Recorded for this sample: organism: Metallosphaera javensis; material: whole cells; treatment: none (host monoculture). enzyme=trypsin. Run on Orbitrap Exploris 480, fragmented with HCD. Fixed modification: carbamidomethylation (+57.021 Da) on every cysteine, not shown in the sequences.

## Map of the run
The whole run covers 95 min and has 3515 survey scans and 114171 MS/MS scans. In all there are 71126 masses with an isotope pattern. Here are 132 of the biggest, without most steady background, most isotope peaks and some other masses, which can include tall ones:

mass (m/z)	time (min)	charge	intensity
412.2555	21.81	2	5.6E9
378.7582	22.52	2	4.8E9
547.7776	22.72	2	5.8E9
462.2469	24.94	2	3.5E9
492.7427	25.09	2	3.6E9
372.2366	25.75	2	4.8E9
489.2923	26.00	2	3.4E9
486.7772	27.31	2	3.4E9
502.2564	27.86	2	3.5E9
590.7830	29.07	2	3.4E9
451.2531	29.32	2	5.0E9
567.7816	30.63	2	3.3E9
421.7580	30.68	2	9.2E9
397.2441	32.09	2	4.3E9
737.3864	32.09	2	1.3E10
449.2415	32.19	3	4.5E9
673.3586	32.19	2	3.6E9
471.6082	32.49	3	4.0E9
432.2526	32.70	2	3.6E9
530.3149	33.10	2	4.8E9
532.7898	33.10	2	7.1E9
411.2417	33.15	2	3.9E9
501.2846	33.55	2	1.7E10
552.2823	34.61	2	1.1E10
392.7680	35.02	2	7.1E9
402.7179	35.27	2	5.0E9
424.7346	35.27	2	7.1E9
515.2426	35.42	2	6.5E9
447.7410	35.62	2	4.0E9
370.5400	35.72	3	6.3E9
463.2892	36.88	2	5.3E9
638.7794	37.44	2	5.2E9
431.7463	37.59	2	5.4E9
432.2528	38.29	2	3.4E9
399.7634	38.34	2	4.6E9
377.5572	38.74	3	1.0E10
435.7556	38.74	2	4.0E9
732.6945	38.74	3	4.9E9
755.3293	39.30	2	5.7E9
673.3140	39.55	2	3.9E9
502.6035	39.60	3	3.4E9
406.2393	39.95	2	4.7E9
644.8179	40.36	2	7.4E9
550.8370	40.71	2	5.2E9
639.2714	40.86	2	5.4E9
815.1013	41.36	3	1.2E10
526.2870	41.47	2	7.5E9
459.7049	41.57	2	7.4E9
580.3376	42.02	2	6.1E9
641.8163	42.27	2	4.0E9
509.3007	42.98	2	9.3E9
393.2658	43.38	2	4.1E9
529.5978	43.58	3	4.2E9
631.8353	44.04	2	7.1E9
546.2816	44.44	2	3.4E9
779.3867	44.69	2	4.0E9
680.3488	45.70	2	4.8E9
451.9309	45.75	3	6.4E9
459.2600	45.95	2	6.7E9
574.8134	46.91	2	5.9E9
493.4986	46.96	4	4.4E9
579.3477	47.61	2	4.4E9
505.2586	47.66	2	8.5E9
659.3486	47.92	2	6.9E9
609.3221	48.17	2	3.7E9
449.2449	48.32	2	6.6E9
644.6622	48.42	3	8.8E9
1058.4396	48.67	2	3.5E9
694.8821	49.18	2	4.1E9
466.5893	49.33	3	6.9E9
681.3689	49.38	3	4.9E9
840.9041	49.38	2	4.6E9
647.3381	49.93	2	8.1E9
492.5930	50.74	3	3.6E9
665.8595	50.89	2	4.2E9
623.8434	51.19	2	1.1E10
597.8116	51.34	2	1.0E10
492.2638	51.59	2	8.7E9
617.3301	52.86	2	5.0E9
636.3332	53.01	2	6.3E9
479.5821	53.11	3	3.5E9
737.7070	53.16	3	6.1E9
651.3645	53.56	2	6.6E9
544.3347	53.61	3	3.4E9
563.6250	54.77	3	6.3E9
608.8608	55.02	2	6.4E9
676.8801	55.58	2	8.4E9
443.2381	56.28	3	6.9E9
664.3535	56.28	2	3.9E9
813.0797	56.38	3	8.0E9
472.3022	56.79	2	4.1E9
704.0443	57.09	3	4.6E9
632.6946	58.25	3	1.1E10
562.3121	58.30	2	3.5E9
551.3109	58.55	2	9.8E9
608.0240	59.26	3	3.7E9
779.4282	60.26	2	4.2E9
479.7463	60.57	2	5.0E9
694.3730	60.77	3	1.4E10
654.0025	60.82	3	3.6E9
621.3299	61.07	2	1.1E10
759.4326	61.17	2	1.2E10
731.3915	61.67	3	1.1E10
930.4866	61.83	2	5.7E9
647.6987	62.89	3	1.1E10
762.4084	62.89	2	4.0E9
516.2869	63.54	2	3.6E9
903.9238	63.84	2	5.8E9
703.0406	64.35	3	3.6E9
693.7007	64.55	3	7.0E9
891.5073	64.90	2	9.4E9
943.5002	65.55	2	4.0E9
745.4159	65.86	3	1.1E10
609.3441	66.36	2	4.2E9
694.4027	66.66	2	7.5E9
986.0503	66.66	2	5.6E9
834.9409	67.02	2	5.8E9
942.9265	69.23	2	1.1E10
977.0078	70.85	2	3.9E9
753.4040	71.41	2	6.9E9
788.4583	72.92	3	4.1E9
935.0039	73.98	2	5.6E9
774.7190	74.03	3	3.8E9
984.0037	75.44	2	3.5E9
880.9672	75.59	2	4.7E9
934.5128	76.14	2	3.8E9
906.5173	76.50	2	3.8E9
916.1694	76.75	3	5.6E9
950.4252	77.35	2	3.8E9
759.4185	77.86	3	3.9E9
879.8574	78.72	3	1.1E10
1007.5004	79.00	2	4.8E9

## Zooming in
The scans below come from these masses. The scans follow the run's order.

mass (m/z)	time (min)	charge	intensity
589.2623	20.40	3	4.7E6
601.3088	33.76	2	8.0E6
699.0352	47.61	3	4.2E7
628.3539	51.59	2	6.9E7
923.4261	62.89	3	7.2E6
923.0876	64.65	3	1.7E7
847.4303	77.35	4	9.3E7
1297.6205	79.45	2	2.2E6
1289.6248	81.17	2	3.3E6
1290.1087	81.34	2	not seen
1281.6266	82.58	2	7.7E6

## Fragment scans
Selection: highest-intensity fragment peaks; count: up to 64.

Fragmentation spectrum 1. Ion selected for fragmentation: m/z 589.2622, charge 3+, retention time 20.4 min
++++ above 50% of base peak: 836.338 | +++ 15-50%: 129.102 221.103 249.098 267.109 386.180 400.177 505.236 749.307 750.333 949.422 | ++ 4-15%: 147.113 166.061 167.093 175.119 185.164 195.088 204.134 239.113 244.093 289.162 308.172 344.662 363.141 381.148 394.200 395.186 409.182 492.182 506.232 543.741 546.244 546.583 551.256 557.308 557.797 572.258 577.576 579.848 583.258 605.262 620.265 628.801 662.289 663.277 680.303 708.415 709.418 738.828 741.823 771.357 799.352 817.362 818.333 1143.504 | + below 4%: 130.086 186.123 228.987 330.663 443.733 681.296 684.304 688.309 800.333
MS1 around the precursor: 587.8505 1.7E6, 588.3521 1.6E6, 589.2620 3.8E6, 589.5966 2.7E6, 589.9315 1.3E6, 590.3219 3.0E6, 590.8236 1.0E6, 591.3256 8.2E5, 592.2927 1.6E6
Fragment annotation: {"y1": 175.119, "y2": 289.162, "y4": 505.236, "y5": 620.265, "y6": 749.307, "y7": 836.338, "y8": 949.422, "y9²⁺": 543.741, "y10": 1143.504, "y10²⁺": 572.258, "y11²⁺": 628.801, "y13²⁺": 750.333, "b2": 267.109, "b3": 381.148, "b6": 680.303, "b7": 817.362, "b7²⁺": 409.182, "y7-H2O": 818.333, "y12-H2O²⁺": 684.304, "y13-NH3²⁺": 741.823, "b2-H2O": 249.098, "b3-H2O": 363.141, "b4-H2O": 492.182, "b5-H2O": 605.262, "b6-H2O": 662.289, "b6-NH3": 663.277, "b7-H2O": 799.352, "b7-NH3": 800.333, "b7-H2O²⁺": 400.177, "a2": 239.113, "p-H2O³⁺": 583.258, "internal-GH-CO": 167.093, "internal-GH": 195.088, "internal-NE": 244.093, "internal-LGH": 308.172}
Putative peptide: EHNELGHISEDSENR
Chance of being right: 0.99

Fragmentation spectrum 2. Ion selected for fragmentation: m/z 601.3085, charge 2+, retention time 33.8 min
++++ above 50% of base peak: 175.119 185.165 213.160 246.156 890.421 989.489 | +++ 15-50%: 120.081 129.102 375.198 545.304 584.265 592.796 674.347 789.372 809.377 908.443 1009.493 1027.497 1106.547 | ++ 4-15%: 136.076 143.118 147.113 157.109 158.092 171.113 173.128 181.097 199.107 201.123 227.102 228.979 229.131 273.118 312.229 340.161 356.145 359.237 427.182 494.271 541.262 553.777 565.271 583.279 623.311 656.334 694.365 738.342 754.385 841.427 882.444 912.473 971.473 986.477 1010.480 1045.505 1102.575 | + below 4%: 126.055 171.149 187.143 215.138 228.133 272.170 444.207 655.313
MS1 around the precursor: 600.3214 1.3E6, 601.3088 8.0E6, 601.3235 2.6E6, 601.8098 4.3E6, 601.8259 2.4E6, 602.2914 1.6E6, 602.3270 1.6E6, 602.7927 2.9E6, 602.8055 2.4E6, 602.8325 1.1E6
Fragment annotation: {"y1": 175.119, "y5": 655.313, "y6": 754.385, "y7": 882.444, "y8": 1045.505, "b5": 694.365, "b6": 841.427, "b7": 912.473, "b8": 1027.497, "y1-H2O": 157.109, "y1-NH3": 158.092, "y2-NH3": 273.118, "b8-H2O": 1009.493, "b8-NH3": 1010.480, "p-NH3²⁺": 592.796, "immonium F": 120.081, "immonium Y": 136.076}
Putative peptide: RYQVFFADR
Chance of being right: 0.99

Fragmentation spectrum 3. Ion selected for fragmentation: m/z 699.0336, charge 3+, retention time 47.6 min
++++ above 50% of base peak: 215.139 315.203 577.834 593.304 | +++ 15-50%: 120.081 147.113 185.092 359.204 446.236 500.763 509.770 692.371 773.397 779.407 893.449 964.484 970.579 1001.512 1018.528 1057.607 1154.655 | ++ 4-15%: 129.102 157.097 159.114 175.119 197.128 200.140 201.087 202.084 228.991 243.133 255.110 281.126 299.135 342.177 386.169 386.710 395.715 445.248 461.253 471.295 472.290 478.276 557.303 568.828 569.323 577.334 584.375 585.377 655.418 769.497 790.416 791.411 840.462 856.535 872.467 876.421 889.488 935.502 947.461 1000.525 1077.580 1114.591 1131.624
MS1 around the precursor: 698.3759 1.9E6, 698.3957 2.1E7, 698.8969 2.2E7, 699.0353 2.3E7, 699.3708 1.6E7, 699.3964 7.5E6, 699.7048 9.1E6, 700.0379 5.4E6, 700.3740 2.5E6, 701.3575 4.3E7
Fragment annotation: {"y1": 147.113, "y5": 593.304, "y6": 692.371, "y7": 779.407, "y8": 893.449, "y9": 964.484, "b4": 478.276, "b7": 790.416, "b7²⁺": 395.715, "b8": 889.488, "b8²⁺": 445.248, "b9": 1018.528, "b9²⁺": 509.770, "b10": 1131.624, "y1-H2O": 129.102, "y3-H2O²⁺": 157.097, "y8-NH3": 876.421, "y9-NH3": 947.461, "b4-NH3": 461.253, "b7-NH3": 773.397, "b7-H2O²⁺": 386.710, "b8-NH3": 872.467, "b9-H2O": 1000.525, "b9-NH3": 1001.512, "b9-H2O²⁺": 500.763, "b10-NH3": 1114.591, "b10-H2O²⁺": 557.303, "a2": 200.140, "internal-PS": 185.092, "internal-NS": 202.084, "internal-EI-CO": 215.139, "internal-EI": 243.133, "immonium F": 120.081}
Putative peptide: QVIHPSQVEIANSVFS(fo)PSK
Chance of being right: 0.45
Not ruled out: QVIHPSQVEIANSVFSPS(fo)K 0.45
Positional isomers that this scan does not fully resolve.

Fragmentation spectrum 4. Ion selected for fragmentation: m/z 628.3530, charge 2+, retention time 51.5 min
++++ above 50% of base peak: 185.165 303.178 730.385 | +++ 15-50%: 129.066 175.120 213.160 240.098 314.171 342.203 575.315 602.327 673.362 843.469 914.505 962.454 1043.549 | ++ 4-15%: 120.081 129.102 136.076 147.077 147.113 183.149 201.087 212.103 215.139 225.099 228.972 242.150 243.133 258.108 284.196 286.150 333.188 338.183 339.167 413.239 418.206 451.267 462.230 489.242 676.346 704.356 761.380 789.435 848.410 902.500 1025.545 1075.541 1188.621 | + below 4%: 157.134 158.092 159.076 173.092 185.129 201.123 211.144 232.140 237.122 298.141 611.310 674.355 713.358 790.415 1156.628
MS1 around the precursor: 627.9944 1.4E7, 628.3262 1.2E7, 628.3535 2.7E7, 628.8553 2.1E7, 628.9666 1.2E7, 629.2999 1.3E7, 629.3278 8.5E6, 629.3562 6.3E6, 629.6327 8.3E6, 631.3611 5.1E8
Fragment annotation: {"y1": 175.120, "y2": 303.178, "y3": 418.206, "y4": 489.242, "y5": 602.327, "y6": 673.362, "y7": 730.385, "y8": 843.469, "y9": 914.505, "y10": 1043.549, "y11": 1156.628, "b2": 213.160, "b3": 342.203, "b4": 413.239, "y1-NH3": 158.092, "y2-NH3": 286.150, "y7-NH3": 713.358, "y10-H2O": 1025.545, "a2": 185.165, "internal-GA": 129.066, "internal-AL-CO": 157.134, "internal-EA-CO": 173.092, "internal-AL": 185.129, "internal-EA": 201.087, "internal-LE-CO": 215.139, "internal-ALG": 242.150, "internal-LE": 243.133, "internal-LEA": 314.171}
Putative peptide: VLEALGAIADQR
Chance of being right: 0.99

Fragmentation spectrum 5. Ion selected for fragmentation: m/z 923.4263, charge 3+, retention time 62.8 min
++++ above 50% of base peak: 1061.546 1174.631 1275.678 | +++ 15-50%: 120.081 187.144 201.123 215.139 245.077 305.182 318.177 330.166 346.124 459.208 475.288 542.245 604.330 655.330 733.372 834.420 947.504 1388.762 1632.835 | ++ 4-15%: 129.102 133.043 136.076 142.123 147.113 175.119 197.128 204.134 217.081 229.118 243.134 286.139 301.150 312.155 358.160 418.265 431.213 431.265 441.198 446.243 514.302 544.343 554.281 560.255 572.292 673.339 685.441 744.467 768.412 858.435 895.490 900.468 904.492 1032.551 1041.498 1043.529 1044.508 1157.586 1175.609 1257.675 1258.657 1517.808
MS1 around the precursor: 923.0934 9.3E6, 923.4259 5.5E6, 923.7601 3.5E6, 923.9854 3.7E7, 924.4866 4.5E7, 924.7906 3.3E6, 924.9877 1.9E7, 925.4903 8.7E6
Fragment annotation: {"y1": 147.113, "y2": 204.134, "y3": 318.177, "y4": 431.265, "y5": 544.343, "y7": 744.467, "y8": 904.492, "y10": 1032.551, "b2": 229.118, "b3": 286.139, "y1-H2O": 129.102, "y3-NH3": 301.150, "a2": 201.123, "immonium F": 120.081, "immonium C(cam)": 133.043}
Putative peptide: DLGFTGVHIGCDTSNCGACTVLLNGK picked at isotope +2
Chance of being right: 0.85
Not ruled out: DLGFTGVHIGCDTSN(deam)CGACTVLLNGK picked at isotope +1 0.05
Deamidation and a 13C precursor both add about 1 Da.

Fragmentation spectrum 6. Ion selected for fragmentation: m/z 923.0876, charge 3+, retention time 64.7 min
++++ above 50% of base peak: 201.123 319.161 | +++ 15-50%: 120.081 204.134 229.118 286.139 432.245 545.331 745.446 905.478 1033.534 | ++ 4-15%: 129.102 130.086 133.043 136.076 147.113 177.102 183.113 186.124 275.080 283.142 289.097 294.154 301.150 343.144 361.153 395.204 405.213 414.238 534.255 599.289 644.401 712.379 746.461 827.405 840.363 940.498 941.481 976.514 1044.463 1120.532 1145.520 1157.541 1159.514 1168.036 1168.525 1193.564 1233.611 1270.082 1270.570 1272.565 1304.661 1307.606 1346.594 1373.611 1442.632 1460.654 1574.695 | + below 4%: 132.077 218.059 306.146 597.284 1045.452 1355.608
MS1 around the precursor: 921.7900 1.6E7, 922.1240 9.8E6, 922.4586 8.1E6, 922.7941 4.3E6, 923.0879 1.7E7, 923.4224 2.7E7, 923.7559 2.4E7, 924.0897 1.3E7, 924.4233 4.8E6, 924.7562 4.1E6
Fragment annotation: {"y1": 147.113, "y2": 204.134, "y3": 319.161, "y4": 432.245, "y5": 545.331, "y6": 644.401, "y7": 745.446, "y8": 905.478, "y9": 976.514, "y10": 1033.534, "y11": 1193.564, "y11²⁺": 597.284, "y12": 1307.606, "y22²⁺": 1168.036, "y24²⁺": 1270.082, "b2": 229.118, "b3": 286.139, "b5": 534.255, "b8": 827.405, "b9": 940.498, "b11": 1157.541, "b12": 1272.565, "b13": 1373.611, "b14": 1460.654, "b15": 1574.695, "y1-H2O": 129.102, "y1-NH3": 130.086, "y2-H2O": 186.124, "y3-H2O": 301.150, "b13-H2O": 1355.608, "b14-H2O": 1442.632, "b22-H2O²⁺": 1159.514, "a2": 201.123, "internal-GC": 218.059, "internal-NC": 275.080, "internal-CGA": 289.097, "internal-GVH": 294.154, "internal-GFT": 306.146, "internal-CTV-H2O": 343.144, "internal-CTV": 361.153, "internal-TGVH": 395.204, "internal-FTGV": 405.213, "immonium F": 120.081, "immonium C(cam)": 133.043}
Putative peptide: DLGFTGVHIGCDTSNCGACTVLLN(deam)GK
Chance of being right: 0.99

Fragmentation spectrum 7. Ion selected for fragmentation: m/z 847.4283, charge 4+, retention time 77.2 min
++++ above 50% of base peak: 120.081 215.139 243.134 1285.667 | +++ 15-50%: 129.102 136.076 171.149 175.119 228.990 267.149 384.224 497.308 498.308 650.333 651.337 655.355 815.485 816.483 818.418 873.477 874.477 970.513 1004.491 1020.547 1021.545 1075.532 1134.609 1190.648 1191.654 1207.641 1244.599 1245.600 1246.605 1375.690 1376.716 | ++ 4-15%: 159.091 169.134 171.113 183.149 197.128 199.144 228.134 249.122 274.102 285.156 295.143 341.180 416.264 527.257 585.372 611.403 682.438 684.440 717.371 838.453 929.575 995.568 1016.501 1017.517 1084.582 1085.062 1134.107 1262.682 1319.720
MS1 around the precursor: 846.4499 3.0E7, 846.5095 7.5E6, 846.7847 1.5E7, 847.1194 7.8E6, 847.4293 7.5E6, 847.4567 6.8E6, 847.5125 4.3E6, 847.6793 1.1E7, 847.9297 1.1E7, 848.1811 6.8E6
Fragment annotation: {"y1": 175.119, "y3": 416.264, "y5": 717.371, "y6": 818.418, "y7": 1004.491, "y8": 1075.532, "y10": 1285.667, "y15²⁺": 970.513, "y17²⁺": 1084.582, "y18²⁺": 1134.107, "y19²⁺": 1207.641, "b2": 243.134, "a2": 215.139, "internal-TGD": 274.102, "internal-PDK": 341.180, "internal-PDKWK": 655.355, "immonium F": 120.081, "immonium Y": 136.076, "immonium W": 159.091, "y18²⁺ isotope": 1134.609}
Putative peptide: IEFFTGDYFVLDPDKWKPIAWTWDQLR
Chance of being right: 0.90

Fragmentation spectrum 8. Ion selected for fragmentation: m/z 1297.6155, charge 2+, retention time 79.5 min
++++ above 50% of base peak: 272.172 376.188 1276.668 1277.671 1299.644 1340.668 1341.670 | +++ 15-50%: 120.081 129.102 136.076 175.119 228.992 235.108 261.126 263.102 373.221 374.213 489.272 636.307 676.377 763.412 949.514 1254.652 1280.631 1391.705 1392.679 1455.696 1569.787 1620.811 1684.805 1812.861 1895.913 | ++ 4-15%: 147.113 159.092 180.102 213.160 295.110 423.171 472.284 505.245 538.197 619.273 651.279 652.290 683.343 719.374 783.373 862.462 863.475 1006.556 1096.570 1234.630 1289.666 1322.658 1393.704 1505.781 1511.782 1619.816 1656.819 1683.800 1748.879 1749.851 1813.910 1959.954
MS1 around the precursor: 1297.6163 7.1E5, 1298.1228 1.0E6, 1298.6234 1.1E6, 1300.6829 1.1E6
Fragment annotation: {"y1": 175.119, "y2": 272.172, "y3": 373.221, "y4": 472.284, "y6": 676.377, "y7": 763.412, "y9": 949.514, "y10": 1096.570, "y12": 1340.668, "y13": 1455.696, "y15": 1683.800, "b2": 263.102, "b3": 376.188, "b4": 489.272, "b5": 636.307, "b6": 783.373, "y12-CH4SO": 1276.668, "y12-H2O": 1322.658, "y13-CH4SO": 1391.705, "y15-CH4SO": 1619.816, "b6-CH4SO": 719.374, "a2": 235.108, "internal-LLM(ox)": 374.213, "internal-M(ox)FQ": 423.171, "internal-M(ox)FQD": 538.197, "immonium F": 120.081, "y12-CH4SO isotope": 1277.671, "y12 isotope": 1341.670}
Putative peptide: DFLLM(ox)FQDLDPM(ox)FSVSGFVTPR
Chance of being right: 0.99

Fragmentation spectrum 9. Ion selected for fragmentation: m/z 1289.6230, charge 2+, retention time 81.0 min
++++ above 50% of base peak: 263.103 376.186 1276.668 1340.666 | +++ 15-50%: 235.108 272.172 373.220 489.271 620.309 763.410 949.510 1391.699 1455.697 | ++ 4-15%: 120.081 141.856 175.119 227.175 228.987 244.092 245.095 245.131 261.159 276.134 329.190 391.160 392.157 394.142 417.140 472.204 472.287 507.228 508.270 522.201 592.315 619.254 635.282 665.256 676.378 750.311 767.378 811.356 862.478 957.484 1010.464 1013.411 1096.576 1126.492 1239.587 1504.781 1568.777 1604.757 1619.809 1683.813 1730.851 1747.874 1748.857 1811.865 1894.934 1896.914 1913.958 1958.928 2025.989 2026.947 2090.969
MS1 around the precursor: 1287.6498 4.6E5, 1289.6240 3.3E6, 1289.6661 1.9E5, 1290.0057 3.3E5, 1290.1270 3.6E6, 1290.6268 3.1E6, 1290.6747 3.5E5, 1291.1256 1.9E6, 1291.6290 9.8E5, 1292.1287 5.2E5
Relative to scan 8, the neutral mass is about 15.99 Da lighter. Recurring here: scan 8's y4, y6, y7, y9, y10, y12, y13 and y15. Moved by the same mass: scan 8's b5 to 620.309, b6 to 767.378.
Fragment annotation: {"y1": 175.119, "y2": 272.172, "y3": 373.220, "y4": 472.287, "y6": 676.378, "y7": 763.410, "y8": 862.478, "y9": 949.510, "y10": 1096.576, "y12": 1340.666, "y13": 1455.697, "y14": 1568.777, "y15": 1683.813, "y16": 1811.865, "y17": 1958.928, "b2": 263.103, "b3": 376.186, "b4": 489.271, "b5": 620.309, "b6": 767.378, "b8": 1010.464, "y12-CH4SO": 1276.668, "y13-CH4SO": 1391.699, "y14-CH4SO": 1504.781, "y15-CH4SO": 1619.809, "y16-CH4SO": 1747.874, "y17-CH4SO": 1894.934, "b2-H2O": 245.095, "a2": 235.108, "a5": 592.315, "internal-LL": 227.175, "internal-QD": 244.092, "internal-LM": 245.131, "internal-FL": 261.159, "internal-FQ": 276.134, "internal-FQD": 391.160, "internal-QDLD": 472.204, "internal-MFQD": 522.201, "immonium F": 120.081}
Putative peptide: DFLLMFQDLDPM(ox)FSVSGFVTPR
Chance of being right: 0.99

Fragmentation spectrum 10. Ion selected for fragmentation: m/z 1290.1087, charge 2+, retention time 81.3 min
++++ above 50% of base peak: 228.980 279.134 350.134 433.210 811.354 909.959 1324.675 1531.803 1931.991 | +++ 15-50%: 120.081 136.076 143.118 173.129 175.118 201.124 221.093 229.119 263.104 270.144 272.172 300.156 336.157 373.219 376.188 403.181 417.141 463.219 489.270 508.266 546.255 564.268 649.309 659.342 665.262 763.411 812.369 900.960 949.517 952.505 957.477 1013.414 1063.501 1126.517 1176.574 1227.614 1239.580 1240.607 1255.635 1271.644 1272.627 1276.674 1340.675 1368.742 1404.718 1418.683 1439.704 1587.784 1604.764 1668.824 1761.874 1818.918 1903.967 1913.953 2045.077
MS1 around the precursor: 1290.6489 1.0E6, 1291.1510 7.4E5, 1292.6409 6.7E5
Against scan 9, the neutral mass is about 0.97 Da heavier. The peaks in common include scan 9's b2, b3, b4, y1, y2, y3, y7 and y9.
Fragment annotation: {"y1": 175.118, "y2": 272.172, "y3": 373.219, "y7": 763.411, "y9": 949.517, "y11": 1227.614, "y12": 1324.675, "y13": 1439.704, "b2": 263.104, "b3": 376.188, "b4": 489.270, "y6-NH3": 659.342, "immonium F": 120.081}
Putative peptide: DFLLM(ox)FQ(deam)DLDPMFSVSGFVTPR
Chance of being right: 0.80
Not ruled out: DFLLM(ox)FQDLDPMFSVSGFVTPR picked at isotope +1 0.10
Deamidation and a 13C precursor both add about 1 Da.

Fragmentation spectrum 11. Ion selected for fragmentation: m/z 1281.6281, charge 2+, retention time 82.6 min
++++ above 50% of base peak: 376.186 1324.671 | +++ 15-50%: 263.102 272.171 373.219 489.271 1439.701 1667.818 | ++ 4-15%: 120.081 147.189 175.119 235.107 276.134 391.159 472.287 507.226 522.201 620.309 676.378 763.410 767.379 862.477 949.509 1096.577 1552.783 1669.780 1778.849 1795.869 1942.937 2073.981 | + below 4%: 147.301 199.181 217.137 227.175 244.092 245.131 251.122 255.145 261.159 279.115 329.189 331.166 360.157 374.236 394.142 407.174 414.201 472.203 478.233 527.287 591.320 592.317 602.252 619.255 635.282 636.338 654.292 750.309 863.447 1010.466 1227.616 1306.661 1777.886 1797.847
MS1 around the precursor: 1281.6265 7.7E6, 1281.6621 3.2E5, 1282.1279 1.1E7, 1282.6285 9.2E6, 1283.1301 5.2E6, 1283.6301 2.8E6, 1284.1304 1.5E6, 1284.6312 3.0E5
Compared with scan 9, this peptide measures about 15.99 Da lighter. The peaks in common include scan 9's y2, y3, y4, y6, y7, y8, y9 and y10. Moved by the same mass: that scan's y12 to 1324.671, y13 to 1439.701, y14 to 1552.783, y15 to 1667.818, y16 to 1795.869.
Fragment annotation: {"y1": 175.119, "y2": 272.171, "y3": 373.219, "y4": 472.287, "y6": 676.378, "y7": 763.410, "y8": 862.477, "y9": 949.509, "y10": 1096.577, "y11": 1227.616, "y12": 1324.671, "y13": 1439.701, "y14": 1552.783, "y15": 1667.818, "y16": 1795.869, "y17": 1942.937, "y18": 2073.981, "b2": 263.102, "b3": 376.186, "b4": 489.271, "b5": 620.309, "b6": 767.379, "b8": 1010.466, "y2-NH3": 255.145, "y12-H2O": 1306.661, "y16-NH3": 1778.849, "a2": 235.107, "a5": 592.317, "internal-LL-CO": 199.181, "internal-LM-CO": 217.137, "internal-LL": 227.175, "internal-QD": 244.092, "internal-LM": 245.131, "internal-MF-CO": 251.122, "internal-FL": 261.159, "internal-FQ": 276.134, "internal-MF": 279.115, "internal-FQD": 391.159, "internal-MFQ": 407.174, "internal-QDLD": 472.203, "internal-MFQD": 522.201, "immonium F": 120.081}
Putative peptide: DFLLMFQDLDPMFSVSGFVTPR
Chance of being right: 0.99

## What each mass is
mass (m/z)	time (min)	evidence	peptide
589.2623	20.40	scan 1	EHNELGHISEDSENR
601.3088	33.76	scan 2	RYQVFFADR
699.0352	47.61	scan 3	QVIHPSQVEIANSVFS(fo)PSK (site uncertain)
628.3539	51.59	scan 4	VLEALGAIADQR
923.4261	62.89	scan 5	DLGFTGVHIGCDTSNCGACTVLLNGK picked at isotope +2
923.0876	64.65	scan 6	DLGFTGVHIGCDTSNCGACTVLLN(deam)GK
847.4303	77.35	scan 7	IEFFTGDYFVLDPDKWKPIAWTWDQLR
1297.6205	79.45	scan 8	DFLLM(ox)FQDLDPM(ox)FSVSGFVTPR
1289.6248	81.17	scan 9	DFLLMFQDLDPM(ox)FSVSGFVTPR
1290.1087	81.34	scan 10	DFLLM(ox)FQ(deam)DLDPMFSVSGFVTPR (uncertain)
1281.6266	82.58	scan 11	DFLLMFQDLDPMFSVSGFVTPR